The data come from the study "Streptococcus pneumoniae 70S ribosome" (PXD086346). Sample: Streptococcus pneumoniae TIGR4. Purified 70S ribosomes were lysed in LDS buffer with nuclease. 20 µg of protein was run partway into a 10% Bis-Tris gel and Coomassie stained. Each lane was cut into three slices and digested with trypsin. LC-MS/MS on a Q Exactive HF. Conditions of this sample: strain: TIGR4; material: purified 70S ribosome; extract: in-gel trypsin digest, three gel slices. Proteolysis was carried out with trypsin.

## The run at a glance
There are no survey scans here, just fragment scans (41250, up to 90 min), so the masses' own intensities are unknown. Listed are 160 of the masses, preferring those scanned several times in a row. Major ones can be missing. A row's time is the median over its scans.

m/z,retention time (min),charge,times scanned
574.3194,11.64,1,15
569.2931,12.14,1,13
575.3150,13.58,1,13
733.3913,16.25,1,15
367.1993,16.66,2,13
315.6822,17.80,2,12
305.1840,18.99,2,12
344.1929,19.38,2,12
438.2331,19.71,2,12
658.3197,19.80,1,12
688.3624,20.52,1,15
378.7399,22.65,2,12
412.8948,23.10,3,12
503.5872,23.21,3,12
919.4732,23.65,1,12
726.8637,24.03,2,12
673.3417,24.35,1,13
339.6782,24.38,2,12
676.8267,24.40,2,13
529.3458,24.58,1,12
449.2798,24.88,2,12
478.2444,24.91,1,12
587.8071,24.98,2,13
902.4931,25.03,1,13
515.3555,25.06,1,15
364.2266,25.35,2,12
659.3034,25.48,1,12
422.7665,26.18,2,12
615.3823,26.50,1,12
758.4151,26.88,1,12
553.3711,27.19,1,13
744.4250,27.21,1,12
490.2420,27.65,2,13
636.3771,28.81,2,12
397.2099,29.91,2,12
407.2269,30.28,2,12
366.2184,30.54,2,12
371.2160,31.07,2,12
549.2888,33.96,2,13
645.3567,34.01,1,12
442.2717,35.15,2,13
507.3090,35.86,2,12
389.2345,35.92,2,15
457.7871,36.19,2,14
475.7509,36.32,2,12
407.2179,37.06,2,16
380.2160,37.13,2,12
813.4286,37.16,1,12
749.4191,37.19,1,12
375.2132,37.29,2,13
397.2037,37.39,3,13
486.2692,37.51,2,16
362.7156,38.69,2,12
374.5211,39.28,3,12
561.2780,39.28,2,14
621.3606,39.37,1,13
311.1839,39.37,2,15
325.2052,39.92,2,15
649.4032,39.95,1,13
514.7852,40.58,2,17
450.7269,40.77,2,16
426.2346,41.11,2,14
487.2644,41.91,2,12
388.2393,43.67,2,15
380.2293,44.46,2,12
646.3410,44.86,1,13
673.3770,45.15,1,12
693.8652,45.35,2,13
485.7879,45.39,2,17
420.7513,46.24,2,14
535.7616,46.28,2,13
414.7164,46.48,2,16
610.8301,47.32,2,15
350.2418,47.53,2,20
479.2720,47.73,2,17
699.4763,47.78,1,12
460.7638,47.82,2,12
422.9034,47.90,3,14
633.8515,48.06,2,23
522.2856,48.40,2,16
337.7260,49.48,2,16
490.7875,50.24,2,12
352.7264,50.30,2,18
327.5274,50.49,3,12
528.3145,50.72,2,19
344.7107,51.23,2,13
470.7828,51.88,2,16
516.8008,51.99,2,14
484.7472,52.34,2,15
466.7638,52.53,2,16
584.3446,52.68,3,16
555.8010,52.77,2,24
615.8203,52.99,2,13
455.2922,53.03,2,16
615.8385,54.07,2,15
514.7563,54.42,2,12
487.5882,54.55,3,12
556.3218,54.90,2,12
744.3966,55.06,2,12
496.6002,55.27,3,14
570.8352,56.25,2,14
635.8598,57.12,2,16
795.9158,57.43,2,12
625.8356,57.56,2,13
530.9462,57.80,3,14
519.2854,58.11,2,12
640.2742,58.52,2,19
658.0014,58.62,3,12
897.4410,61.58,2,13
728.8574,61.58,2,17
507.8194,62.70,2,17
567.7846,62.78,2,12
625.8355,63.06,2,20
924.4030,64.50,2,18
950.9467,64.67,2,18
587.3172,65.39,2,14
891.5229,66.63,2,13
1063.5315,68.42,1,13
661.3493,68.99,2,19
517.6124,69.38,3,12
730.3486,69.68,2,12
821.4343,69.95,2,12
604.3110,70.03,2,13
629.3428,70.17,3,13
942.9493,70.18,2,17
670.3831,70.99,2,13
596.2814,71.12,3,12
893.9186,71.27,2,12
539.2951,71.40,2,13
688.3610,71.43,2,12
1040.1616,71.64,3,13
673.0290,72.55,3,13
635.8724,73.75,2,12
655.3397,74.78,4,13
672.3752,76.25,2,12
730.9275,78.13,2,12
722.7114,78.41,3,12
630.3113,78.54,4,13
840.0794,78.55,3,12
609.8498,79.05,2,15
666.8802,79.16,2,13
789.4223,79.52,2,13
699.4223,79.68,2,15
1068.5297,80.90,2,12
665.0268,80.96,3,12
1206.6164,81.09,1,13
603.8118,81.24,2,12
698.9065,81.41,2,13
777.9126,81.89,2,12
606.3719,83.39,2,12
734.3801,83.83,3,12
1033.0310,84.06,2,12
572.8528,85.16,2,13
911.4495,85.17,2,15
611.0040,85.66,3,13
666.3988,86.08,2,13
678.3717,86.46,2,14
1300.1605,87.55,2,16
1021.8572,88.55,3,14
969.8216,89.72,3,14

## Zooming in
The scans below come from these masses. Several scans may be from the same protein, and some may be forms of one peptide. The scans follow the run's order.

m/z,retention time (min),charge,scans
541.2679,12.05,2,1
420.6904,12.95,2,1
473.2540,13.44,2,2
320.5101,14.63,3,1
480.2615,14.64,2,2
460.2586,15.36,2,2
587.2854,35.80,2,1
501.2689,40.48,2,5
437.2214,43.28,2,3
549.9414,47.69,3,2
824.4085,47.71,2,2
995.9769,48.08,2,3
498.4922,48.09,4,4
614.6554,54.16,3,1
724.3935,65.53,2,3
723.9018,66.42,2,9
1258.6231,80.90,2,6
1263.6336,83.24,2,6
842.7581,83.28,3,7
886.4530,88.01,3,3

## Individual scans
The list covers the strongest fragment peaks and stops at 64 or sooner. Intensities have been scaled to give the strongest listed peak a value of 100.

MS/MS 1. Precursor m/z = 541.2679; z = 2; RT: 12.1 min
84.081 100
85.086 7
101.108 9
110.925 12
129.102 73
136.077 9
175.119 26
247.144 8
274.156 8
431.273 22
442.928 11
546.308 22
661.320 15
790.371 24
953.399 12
Peak identities: {"y1 +R": 175.119, "y3 +QK": 431.273, "y6 +EDD": 790.371, "b2-H2O": 274.156, "a1": 101.108, "imm K-NH3": 84.081, "imm Y": 136.077, "imm K-NH3+i": 85.086}
First choice: KYEDDQKR 0.99
Protein: Pneumococcal surface protein A (pspA, A0A0H2UMZ8)

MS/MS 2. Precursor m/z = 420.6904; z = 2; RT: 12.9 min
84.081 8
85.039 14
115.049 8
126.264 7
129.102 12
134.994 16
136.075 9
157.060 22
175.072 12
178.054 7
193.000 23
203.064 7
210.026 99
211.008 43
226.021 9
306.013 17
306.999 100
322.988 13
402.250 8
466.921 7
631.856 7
Peak identities: {"b2 +SD": 203.064, "y1-H2O": 129.102, "a2": 175.072, "imm K-NH3": 84.081, "imm Y": 136.075}
First choice: SDAEYQK 0.60
Protein: Pneumococcal surface protein A (pspA, A0A0H2UMZ8), if the peptide is right

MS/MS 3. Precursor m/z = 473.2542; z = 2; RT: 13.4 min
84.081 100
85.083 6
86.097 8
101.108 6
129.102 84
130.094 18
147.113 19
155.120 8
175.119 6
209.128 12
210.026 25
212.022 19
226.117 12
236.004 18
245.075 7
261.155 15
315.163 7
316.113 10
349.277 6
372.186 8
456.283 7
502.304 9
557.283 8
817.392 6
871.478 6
Peak identities: {"y1 +K": 147.113, "y2 +N": 261.155, "y4 +LQ": 502.304, "y7 +ADE": 817.392, "b3 +KAD": 315.163, "b5 +EL": 557.283, "y1-H2O": 129.102, "y3-NH3": 372.186, "a1": 101.108, "imm K-NH3": 84.081, "imm L/I": 86.097, "imm K-NH3+i": 85.083}
First choice: KADELQNK 0.99
Protein: Pneumococcal surface protein A (pspA, A0A0H2UMZ8)

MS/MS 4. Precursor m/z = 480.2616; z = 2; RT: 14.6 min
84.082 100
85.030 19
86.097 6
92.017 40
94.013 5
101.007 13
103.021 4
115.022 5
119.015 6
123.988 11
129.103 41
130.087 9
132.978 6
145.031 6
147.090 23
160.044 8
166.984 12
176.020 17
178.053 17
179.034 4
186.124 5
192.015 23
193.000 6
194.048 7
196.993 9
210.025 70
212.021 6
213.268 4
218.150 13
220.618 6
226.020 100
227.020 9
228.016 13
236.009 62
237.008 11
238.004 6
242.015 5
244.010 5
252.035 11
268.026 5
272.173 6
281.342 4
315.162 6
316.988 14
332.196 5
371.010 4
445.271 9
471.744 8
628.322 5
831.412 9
Peak identities: {"y2 +AK": 218.150, "y3 +N": 332.196, "y4 +L": 445.271, "y8": 831.412, "b2 +KG": 186.124, "b3 +E": 315.162, "b6 +AEL": 628.322, "y1-H2O": 129.103, "y1-NH3": 130.087, "p-NH3(2+)": 471.744, "imm L/I": 86.097}
First choice: KGEAELNAK 0.90
Protein: Pneumococcal surface protein A (pspA, A0A0H2UMZ8)

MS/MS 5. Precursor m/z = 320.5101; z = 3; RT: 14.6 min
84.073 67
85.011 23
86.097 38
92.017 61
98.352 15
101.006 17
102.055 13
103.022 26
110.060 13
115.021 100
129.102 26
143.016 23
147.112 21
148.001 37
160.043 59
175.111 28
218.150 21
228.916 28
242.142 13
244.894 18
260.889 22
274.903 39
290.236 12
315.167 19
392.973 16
Peak identities: {"y1 +K": 147.112, "y2 +A": 218.150, "b3 +KGE": 315.167, "y1-H2O": 129.102, "imm L/I": 86.097, "imm E": 102.055}
First choice: KGEAELNAK 0.90
Protein: Pneumococcal surface protein A (pspA, A0A0H2UMZ8)

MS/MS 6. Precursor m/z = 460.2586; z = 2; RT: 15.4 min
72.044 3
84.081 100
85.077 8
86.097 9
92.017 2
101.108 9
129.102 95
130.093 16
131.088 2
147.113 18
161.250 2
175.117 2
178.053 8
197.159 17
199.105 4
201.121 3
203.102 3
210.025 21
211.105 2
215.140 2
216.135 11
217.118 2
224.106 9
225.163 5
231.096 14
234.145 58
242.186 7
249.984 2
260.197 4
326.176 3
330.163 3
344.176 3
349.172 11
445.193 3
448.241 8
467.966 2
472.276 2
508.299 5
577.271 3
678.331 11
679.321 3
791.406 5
Peak identities: {"y1 +K": 147.113, "y2 +S": 234.145, "y3 +D": 349.172, "y4 +V": 448.241, "y6 +TE": 678.331, "b2 +KL": 242.186, "b4 +TE": 472.276, "y1-H2O": 129.102, "y2-H2O": 216.135, "y2-NH3": 217.118, "b2-NH3": 225.163, "a1": 101.108, "internal TEV": 330.163, "internal TEVD": 445.193, "imm K-NH3": 84.081, "imm L/I": 86.097}
First choice: KLTEVDSK 0.99
Protein: Pneumococcal surface protein A (pspA, A0A0H2UMZ8)

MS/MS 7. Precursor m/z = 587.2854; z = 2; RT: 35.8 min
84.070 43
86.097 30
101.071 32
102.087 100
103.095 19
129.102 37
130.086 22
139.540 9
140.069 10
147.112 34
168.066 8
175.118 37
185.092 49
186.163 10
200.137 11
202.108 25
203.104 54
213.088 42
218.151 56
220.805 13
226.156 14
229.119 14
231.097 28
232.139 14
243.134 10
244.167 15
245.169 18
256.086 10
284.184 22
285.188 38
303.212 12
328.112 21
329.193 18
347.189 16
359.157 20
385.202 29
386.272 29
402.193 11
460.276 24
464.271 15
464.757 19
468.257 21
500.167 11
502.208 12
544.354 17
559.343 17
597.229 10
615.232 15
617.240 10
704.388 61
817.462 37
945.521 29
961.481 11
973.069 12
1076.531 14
Peak identities: {"y1 +K": 147.112, "y2 +A": 218.151, "y3 +E": 347.189, "y4 +I": 460.276, "y5 +V": 559.343, "y9": 961.481, "y10 +D": 1076.531, "b2 +PD": 213.088, "b3 +D": 328.112, "b6 +GTE": 615.232, "y1-H2O": 129.102, "y1-NH3": 130.086, "y2-H2O": 200.137, "a2": 185.092, "imm L/I": 86.097}
First choice: PDDGTEVIEAK 0.99
Protein: Pneumococcal surface protein A (pspA, A0A0H2UMZ8)

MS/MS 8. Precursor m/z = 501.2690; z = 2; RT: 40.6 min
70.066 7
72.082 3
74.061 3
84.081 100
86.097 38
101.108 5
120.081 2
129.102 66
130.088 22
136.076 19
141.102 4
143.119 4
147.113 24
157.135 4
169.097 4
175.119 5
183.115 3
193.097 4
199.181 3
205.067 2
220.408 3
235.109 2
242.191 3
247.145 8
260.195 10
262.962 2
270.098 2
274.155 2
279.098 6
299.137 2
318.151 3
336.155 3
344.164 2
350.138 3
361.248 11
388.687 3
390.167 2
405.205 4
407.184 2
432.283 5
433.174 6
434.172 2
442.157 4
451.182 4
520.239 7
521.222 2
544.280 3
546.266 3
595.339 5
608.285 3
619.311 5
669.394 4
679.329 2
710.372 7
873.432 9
Peak identities: {"y1 +K": 147.113, "y2 +L": 260.195, "y3 +T": 361.248, "y4 +A": 432.283, "y5 +Y": 595.339, "y6 +D": 710.372, "y7 +Y": 873.432, "y1-H2O": 129.102, "y1-NH3": 130.088, "b2-H2O": 274.155, "b3-NH3": 390.167, "a1": 101.108, "internal YAT": 336.155, "internal YDY": 442.157, "internal DYAT": 451.182, "imm T": 74.061, "imm K-NH3": 84.081, "imm L/I": 86.097, "imm Y": 136.076}
First choice: KYDYATLK 0.99
Protein: Pneumococcal surface protein A (pspA, A0A0H2UMZ8)

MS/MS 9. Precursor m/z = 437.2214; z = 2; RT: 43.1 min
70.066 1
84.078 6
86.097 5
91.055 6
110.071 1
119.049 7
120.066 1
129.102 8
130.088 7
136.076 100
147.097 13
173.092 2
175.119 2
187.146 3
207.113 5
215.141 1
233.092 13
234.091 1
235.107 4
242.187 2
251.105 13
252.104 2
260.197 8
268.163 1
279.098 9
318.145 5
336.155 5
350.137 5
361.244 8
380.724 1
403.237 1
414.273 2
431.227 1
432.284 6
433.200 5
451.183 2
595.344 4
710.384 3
Relative to scan 8, this peptide measures about 128.10 Da lighter. The peaks in common include scan 8's y2, y3, y4, y5 and y6.
Peak identities: {"y2 +LK": 260.197, "y3 +T": 361.244, "y4 +A": 432.284, "y5 +Y": 595.344, "y6 +D": 710.384, "b2 +YD": 279.098, "y1-H2O": 129.102, "y1-NH3": 130.088, "y2-H2O": 242.187, "y4-H2O": 414.273, "a2": 251.105, "internal AT": 173.092, "internal TL-CO": 187.146, "internal YA-CO": 207.113, "internal TL": 215.141, "internal YA": 235.107, "internal YAT-H2O": 318.145, "internal YAT": 336.155, "internal DYA": 350.137, "internal DYAT": 451.183, "imm L/I": 86.097, "imm Y": 136.076}
First choice: YDYATLK 0.99
Protein: Pneumococcal surface protein A (pspA, A0A0H2UMZ8)

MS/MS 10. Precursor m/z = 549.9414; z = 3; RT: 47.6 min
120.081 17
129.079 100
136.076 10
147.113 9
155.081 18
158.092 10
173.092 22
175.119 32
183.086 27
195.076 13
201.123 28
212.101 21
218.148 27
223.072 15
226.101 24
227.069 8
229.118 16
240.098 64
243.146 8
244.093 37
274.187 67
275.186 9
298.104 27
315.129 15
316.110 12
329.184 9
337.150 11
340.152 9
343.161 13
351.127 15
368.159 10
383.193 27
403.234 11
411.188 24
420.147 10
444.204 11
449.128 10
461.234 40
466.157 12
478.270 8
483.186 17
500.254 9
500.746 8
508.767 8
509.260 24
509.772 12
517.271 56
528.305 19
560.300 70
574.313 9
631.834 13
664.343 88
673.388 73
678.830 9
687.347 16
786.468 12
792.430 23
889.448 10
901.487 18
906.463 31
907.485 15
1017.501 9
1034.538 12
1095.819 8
Peak identities: {"y1 +R": 175.119, "y2 +V": 274.187, "y3 +E": 403.234, "y4 +N": 517.271, "y5 +F": 664.343, "y6 +K": 792.430, "y7 +N": 906.463, "y8 +Q": 1034.538, "y9(2+) +L": 574.313, "y10(2+) +D": 631.834, "y1-NH3": 158.092, "y4-NH3": 500.254, "y7-NH3": 889.448, "y8-NH3": 1017.501, "y8-H2O(2+)": 508.767, "y8-NH3(2+)": 509.260, "y11-NH3(2+)": 687.347, "b2-H2O": 240.098, "b3-H2O": 368.159, "b4-H2O": 483.186, "internal NEV": 343.161, "imm F": 120.081}
First choice: EQQDLQNKFNEVR 0.99
Protein: Pneumococcal surface protein A (pspA, A0A0H2UMZ8)

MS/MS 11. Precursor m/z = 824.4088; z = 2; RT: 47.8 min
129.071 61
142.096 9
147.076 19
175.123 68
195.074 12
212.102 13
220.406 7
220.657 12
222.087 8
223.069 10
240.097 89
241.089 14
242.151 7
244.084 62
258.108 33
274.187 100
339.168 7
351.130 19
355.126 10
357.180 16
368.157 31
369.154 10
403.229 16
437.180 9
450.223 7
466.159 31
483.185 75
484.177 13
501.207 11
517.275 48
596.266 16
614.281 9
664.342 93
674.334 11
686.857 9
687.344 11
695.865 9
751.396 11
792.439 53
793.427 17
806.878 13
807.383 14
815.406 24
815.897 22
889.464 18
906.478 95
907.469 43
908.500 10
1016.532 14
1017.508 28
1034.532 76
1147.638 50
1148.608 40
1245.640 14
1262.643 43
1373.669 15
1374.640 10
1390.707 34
The same neutral mass as scan 10, in a different charge state and at about the same time. Recurring here: scan 10's y2, y3, y4, y5, y6, y7 and y8.
Peak identities: {"y2 +VR": 274.187, "y3 +E": 403.229, "y4 +N": 517.275, "y5 +F": 664.342, "y6 +K": 792.439, "y7 +N": 906.478, "y8 +Q": 1034.532, "y9 +L": 1147.638, "y10 +D": 1262.643, "y11 +Q": 1390.707, "y11(2+)": 695.865, "b2 +EQ": 258.108, "b5 +QDL": 614.281, "b11": 1374.640, "y7-NH3": 889.464, "y8-H2O": 1016.532, "y8-NH3": 1017.508, "y10-NH3": 1245.640, "y11-NH3": 1373.669, "y11-H2O(2+)": 686.857, "y11-NH3(2+)": 687.344, "b2-H2O": 240.097, "b3-H2O": 368.157, "b4-H2O": 483.185, "b4-NH3": 484.177, "b5-H2O": 596.266, "p-H2O(2+)": 815.406, "p-NH3(2+)": 815.897, "internal LQ": 242.151, "internal QDL": 357.180}
First choice: EQQDLQNKFNEVR 0.99
Protein: Pneumococcal surface protein A (pspA, A0A0H2UMZ8)

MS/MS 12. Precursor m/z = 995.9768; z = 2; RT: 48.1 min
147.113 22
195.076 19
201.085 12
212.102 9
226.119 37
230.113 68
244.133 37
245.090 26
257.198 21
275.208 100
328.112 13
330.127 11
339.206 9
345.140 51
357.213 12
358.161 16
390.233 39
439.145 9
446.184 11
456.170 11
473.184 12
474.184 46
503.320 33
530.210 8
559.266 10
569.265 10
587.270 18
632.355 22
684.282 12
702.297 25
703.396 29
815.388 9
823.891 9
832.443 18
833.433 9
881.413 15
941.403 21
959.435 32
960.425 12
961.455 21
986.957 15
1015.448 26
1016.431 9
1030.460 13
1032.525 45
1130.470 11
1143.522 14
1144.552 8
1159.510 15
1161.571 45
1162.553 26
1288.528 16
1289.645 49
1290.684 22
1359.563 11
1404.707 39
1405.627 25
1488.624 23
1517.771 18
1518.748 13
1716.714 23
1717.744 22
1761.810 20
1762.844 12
Peak identities: {"y1 +K": 147.113, "y2 +K": 275.208, "y3 +D": 390.233, "y4 +L": 503.320, "y5 +E": 632.355, "y6 +A": 703.396, "y7 +E": 832.443, "y9 +AE": 1032.525, "y10 +E": 1161.571, "y11 +K": 1289.645, "y12 +D": 1404.707, "y13 +L": 1517.771, "y15 +DE": 1761.810, "y15(2+)": 881.413, "b2 +TQ": 230.113, "b3 +D": 345.140, "b4 +E": 474.184, "b5 +L": 587.270, "b6 +D": 702.297, "b8 +KE": 959.435, "b9 +A": 1030.460, "b10 +E": 1159.510, "b11 +E": 1288.528, "b13 +AE": 1488.624, "b15 +LD": 1716.714, "y2-H2O": 257.198, "y10-NH3": 1144.552, "y14-NH3(2+)": 815.388, "b2-H2O": 212.102, "b3-NH3": 328.112, "b4-H2O": 456.170, "b5-H2O": 569.265, "b6-H2O": 684.282, "b8-H2O": 941.403, "p-H2O(2+)": 986.957, "internal EA": 201.085, "internal EAE": 330.127, "internal LDK": 357.213, "internal DEL": 358.161, "internal DELD": 473.184}
First choice: TQDELDKEAEEAELDKK 0.99
Protein: Pneumococcal surface protein A (pspA, A0A0H2UMZ8)

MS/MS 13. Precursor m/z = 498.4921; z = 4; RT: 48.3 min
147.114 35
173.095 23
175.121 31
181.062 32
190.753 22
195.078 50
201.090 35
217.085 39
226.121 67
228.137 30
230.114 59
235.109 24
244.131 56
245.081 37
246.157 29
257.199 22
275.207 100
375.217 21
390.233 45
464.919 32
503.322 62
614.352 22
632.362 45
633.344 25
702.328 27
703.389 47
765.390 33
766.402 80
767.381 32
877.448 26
Same neutral mass as scan 12, at another charge and at about the same time. Recurring here: that scan's b2, y1, y2, y3, y4, y5 and y6.
Peak identities: {"y1 +K": 147.114, "y2 +K": 275.207, "y3 +D": 390.233, "y4 +L": 503.322, "y5 +E": 632.362, "y6 +A": 703.389, "b2 +TQ": 230.114, "y2-H2O": 257.199, "y5-H2O": 614.352}
First choice: TQDELDKEAEEAELDKK 0.90
Protein: Pneumococcal surface protein A (pspA, A0A0H2UMZ8)

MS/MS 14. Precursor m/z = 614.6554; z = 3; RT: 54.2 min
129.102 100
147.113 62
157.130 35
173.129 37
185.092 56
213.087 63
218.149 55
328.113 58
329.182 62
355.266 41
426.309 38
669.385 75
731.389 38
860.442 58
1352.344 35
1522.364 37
Peak identities: {"y1 +K": 147.113, "y2 +A": 218.149, "b3 +KLL": 355.266, "b4 +A": 426.309, "b7 +GAD": 669.385, "y1-H2O": 129.102, "y3-H2O": 329.182, "internal DPD": 328.113}
First choice: KLLAGADPDDGTEVIEAK 0.90
Protein: Pneumococcal surface protein A (pspA, A0A0H2UMZ8)

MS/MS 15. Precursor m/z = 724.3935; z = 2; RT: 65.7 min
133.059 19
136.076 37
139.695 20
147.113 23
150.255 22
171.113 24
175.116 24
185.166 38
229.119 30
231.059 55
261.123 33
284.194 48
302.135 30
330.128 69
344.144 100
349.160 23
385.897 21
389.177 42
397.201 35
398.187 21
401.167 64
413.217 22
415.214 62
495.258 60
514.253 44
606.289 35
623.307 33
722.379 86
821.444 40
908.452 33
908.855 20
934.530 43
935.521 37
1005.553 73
Peak identities: {"y1 +K": 147.113, "y4 +NAY": 495.258, "y5 +Q": 623.307, "y6 +V": 722.379, "y7 +V": 821.444, "y8 +L": 934.530, "y9 +A": 1005.553, "b2 +LN(+0.98)": 229.119, "b3 +D": 344.144, "b5 +VA": 514.253, "y5-NH3": 606.289, "b9-H2O": 935.521, "internal VA": 171.113, "internal N(+0.98)D": 231.059, "internal VAL": 284.194, "internal N(+0.98)DV": 330.128, "internal N(+0.98)DVA": 401.167, "imm Y": 136.076}
First choice: LN(+0.98)DVALVVQNAYK 0.98
Protein: Pneumococcal surface protein A (pspA, A0A0H2UMZ8)

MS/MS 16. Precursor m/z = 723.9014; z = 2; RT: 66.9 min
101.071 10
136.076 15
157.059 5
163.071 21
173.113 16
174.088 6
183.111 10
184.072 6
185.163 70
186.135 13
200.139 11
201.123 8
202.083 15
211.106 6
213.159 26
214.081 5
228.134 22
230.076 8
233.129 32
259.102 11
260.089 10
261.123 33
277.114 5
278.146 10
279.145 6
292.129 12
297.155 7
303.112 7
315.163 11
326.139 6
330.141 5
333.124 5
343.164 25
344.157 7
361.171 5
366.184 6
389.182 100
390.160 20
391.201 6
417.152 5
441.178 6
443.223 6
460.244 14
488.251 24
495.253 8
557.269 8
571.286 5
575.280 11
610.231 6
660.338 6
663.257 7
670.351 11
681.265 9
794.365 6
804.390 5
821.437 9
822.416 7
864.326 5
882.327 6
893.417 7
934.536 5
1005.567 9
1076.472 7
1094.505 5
Relative to scan 15, the neutral mass is about 0.98 Da lighter. The peaks in common include scan 15's y4, y7, y8 and y9. Shifted by that mass: that scan's b2 to 228.134, b3 to 343.164.
Peak identities: {"y4": 495.253, "y7 +VVQ": 821.437, "y8 +L": 934.536, "y9 +A": 1005.567, "b2 +LN": 228.134, "b3 +D": 343.164, "b2-NH3": 211.106, "b3-NH3": 326.139, "a2": 200.139, "a3": 315.163, "imm Q": 101.071, "imm Y": 136.076}
First choice: LNDVALVVQNAYK 0.99
Protein: Pneumococcal surface protein A (pspA, A0A0H2UMZ8)

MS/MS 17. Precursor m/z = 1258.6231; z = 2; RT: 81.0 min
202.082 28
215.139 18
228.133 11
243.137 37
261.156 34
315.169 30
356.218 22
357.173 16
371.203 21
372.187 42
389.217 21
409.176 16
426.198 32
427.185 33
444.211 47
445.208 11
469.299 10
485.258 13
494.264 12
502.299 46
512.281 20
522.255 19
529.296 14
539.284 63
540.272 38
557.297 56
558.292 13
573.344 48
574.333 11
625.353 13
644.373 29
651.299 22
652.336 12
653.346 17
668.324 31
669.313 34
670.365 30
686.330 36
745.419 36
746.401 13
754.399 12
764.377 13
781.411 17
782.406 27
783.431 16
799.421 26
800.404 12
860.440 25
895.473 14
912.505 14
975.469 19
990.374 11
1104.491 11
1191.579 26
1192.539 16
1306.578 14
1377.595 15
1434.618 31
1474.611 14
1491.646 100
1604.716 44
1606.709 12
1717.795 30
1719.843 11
Peak identities: {"y2 +NK": 261.156, "y3 +Q": 389.217, "y4 +L": 502.299, "y5 +A": 573.344, "y6 +A": 644.373, "y7 +T": 745.419, "y8 +D": 860.440, "y9 +D": 975.469, "y12 +DSE": 1306.578, "y13 +A": 1377.595, "y14 +G": 1434.618, "y15 +G": 1491.646, "y16 +L": 1604.716, "y17 +L": 1717.795, "b2 +EI": 243.137, "b4 +SN": 444.211, "b5 +L": 557.297, "b6 +E": 686.330, "b7 +I": 799.421, "b8 +L": 912.505, "y3-H2O": 371.203, "y3-NH3": 372.187, "y15-NH3": 1474.611, "b4-H2O": 426.198, "b4-NH3": 427.185, "b5-H2O": 539.284, "b5-NH3": 540.272, "b6-H2O": 668.324, "b6-NH3": 669.313, "b7-H2O": 781.411, "b7-NH3": 782.406, "b8-NH3": 895.473, "a2": 215.139, "a5": 529.296, "internal SN": 202.082, "internal NL": 228.133, "internal ISN": 315.169, "internal LEI": 356.218, "internal LEIL": 469.299}
First choice: EISNLEILLGGADSEDDTAALQNK 0.99
Protein: Pneumococcal surface protein A (pspA, A0A0H2UMZ8)

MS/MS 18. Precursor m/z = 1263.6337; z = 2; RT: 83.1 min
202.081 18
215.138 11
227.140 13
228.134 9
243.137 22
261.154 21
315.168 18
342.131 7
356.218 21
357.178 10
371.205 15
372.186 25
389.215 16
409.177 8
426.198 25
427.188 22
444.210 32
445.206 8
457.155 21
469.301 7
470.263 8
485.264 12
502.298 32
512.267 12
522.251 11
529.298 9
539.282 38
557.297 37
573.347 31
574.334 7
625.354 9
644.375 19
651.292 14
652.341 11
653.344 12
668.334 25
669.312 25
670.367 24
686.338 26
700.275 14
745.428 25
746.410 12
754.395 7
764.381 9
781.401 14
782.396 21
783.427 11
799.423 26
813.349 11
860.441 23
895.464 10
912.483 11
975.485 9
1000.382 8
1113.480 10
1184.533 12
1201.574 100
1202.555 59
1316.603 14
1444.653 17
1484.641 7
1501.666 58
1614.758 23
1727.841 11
Peak identities: {"y2 +NK": 261.154, "y3 +Q": 389.215, "y4 +L": 502.298, "y6 +AA": 644.375, "y7 +T": 745.428, "y8 +D": 860.441, "y9 +D": 975.485, "y11 +PE": 1201.574, "y12 +D": 1316.603, "y14 +GA": 1444.653, "y15 +G": 1501.666, "y16 +L": 1614.758, "y17 +L": 1727.841, "b2 +EI": 243.137, "b4 +SN": 444.210, "b5 +L": 557.297, "b6 +E": 686.338, "b7 +I": 799.423, "y3-H2O": 371.205, "y3-NH3": 372.186, "y4-NH3": 485.264, "y11-NH3": 1184.533, "y15-NH3": 1484.641, "b4-H2O": 426.198, "b4-NH3": 427.188, "b5-H2O": 539.282, "b6-H2O": 668.334, "b6-NH3": 669.312, "b7-H2O": 781.401, "b7-NH3": 782.396, "b8-NH3": 895.464, "a2": 215.138, "a5": 529.298, "internal SN": 202.081, "internal NL": 228.134, "internal ISN": 315.168, "internal DPE": 342.131, "internal LEI": 356.218, "internal NLE": 357.178, "internal DPED": 457.155, "internal LEIL": 469.301, "internal NLEI": 470.263}
First choice: EISNLEILLGGADPEDDTAALQNK 0.99
Protein: Pneumococcal surface protein A (pspA, A0A0H2UMZ8)

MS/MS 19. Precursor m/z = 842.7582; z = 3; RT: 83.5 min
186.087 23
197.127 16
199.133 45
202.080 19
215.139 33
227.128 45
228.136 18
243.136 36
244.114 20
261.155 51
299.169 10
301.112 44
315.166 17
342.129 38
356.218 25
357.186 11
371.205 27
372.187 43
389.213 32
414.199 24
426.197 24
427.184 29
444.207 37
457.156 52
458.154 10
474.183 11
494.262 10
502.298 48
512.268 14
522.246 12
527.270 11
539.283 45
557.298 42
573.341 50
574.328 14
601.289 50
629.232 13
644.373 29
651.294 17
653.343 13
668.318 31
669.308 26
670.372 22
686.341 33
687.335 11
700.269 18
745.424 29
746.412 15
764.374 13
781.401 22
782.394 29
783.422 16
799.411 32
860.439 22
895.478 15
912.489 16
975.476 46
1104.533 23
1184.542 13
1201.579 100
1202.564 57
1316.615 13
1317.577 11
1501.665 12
The same neutral mass as scan 18, at another charge and at about the same time. The peaks in common include scan 18's y4, y6, y7, y8, y9, y11, y12 and y15.
Peak identities: {"y2 +NK": 261.155, "y3 +Q": 389.213, "y4 +L": 502.298, "y5 +A": 573.341, "y6 +A": 644.373, "y7 +T": 745.424, "y8 +D": 860.439, "y9 +D": 975.476, "y10 +E": 1104.533, "y11 +P": 1201.579, "y11(2+)": 601.289, "y12 +D": 1316.615, "y15 +GGA": 1501.665, "b2 +EI": 243.136, "b4 +SN": 444.207, "b5 +L": 557.298, "b6 +E": 686.341, "b7 +I": 799.411, "b8 +L": 912.489, "y3-H2O": 371.205, "y3-NH3": 372.187, "y11-NH3": 1184.542, "b4-H2O": 426.197, "b4-NH3": 427.184, "b5-H2O": 539.283, "b6-H2O": 668.318, "b6-NH3": 669.308, "b7-H2O": 781.401, "b7-NH3": 782.394, "b8-NH3": 895.478, "a2": 215.139, "internal GGA": 186.087, "internal NL": 228.136, "internal GGAD": 301.112, "internal ISN": 315.166, "internal DPE": 342.129, "internal LEI": 356.218, "internal DPED": 457.156}
First choice: EISNLEILLGGADPEDDTAALQNK 0.99
Protein: Pneumococcal surface protein A (pspA, A0A0H2UMZ8)

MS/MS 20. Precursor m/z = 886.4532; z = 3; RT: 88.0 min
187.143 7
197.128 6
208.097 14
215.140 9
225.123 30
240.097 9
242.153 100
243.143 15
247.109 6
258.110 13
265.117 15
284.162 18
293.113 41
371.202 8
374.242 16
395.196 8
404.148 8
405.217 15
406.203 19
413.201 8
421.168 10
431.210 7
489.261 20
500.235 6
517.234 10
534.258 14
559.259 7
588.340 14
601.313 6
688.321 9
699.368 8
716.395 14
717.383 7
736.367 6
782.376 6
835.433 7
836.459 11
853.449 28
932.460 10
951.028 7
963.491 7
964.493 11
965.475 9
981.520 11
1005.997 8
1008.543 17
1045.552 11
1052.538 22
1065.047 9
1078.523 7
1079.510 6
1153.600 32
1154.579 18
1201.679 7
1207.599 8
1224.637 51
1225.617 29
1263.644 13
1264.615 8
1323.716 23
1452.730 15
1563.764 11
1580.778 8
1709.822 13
Peak identities: {"y3 +NLK": 374.242, "y4 +D": 489.261, "y5 +V": 588.340, "y6 +Q": 716.395, "y7 +H": 853.449, "y8 +Q": 981.520, "y9 +A": 1052.538, "y10 +T": 1153.600, "y11 +A": 1224.637, "y12 +V": 1323.716, "y13 +E": 1452.730, "y14 +Q": 1580.778, "y15 +E": 1709.822, "y18(2+) +STL": 1005.997, "b2 +LQ": 242.153, "b3 +Y": 405.217, "b4 +E": 534.258, "b7 +IST": 835.433, "y6-NH3": 699.368, "y8-H2O": 963.491, "y8-NH3": 964.493, "y11-NH3": 1207.599, "y14-NH3": 1563.764, "y22-H2O(2+)": 1263.644, "b2-NH3": 225.123, "b4-NH3": 517.234, "internal TL-CO": 187.143, "internal TL-H2O": 197.128, "internal TL": 215.140, "internal EQ-H2O": 240.097, "internal EQ": 258.110, "internal YE-CO": 265.117, "internal YE": 293.113, "internal LEQE": 500.235}
First choice: LQYEISTLEQEVATAQHQVDNLK 0.99
Protein: Pneumococcal surface protein A (pspA, A0A0H2UMZ8)

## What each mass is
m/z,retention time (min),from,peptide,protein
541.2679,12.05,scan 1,KYEDDQKR,pspA
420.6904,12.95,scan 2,SDAEYQK (uncertain),"pspA, if the peptide is right"
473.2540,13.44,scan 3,KADELQNK,pspA
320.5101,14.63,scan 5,KGEAELNAK,pspA
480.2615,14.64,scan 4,KGEAELNAK,pspA
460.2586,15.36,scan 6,KLTEVDSK,pspA
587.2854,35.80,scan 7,PDDGTEVIEAK,pspA
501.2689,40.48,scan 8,KYDYATLK,pspA
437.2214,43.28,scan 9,YDYATLK,pspA
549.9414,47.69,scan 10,EQQDLQNKFNEVR,pspA
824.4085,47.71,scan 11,EQQDLQNKFNEVR,pspA
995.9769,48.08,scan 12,TQDELDKEAEEAELDKK,pspA
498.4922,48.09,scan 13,TQDELDKEAEEAELDKK,pspA
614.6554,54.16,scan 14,KLLAGADPDDGTEVIEAK,pspA
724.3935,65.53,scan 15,LN(+0.98)DVALVVQNAYK,pspA
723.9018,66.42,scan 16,LNDVALVVQNAYK,pspA
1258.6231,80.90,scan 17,EISNLEILLGGADSEDDTAALQNK,pspA
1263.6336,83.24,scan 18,EISNLEILLGGADPEDDTAALQNK,pspA
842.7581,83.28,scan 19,EISNLEILLGGADPEDDTAALQNK,pspA
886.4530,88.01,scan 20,LQYEISTLEQEVATAQHQVDNLK,pspA

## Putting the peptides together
- Scans 1, 3, 4, 5, 6, 7, 8, 9, 10, 11, 12, 13, 14, 15, 16, 17, 18, 19 and 20: 14 peptides of Pneumococcal surface protein A (pspA, A0A0H2UMZ8). These scans cover residues 74-81, 96-108, 129-136, 143-155, 185-192, 210-250, 253-261, 285-308, 315-338 and 396-419 of its 744 residues. Scan 2 may belong here too.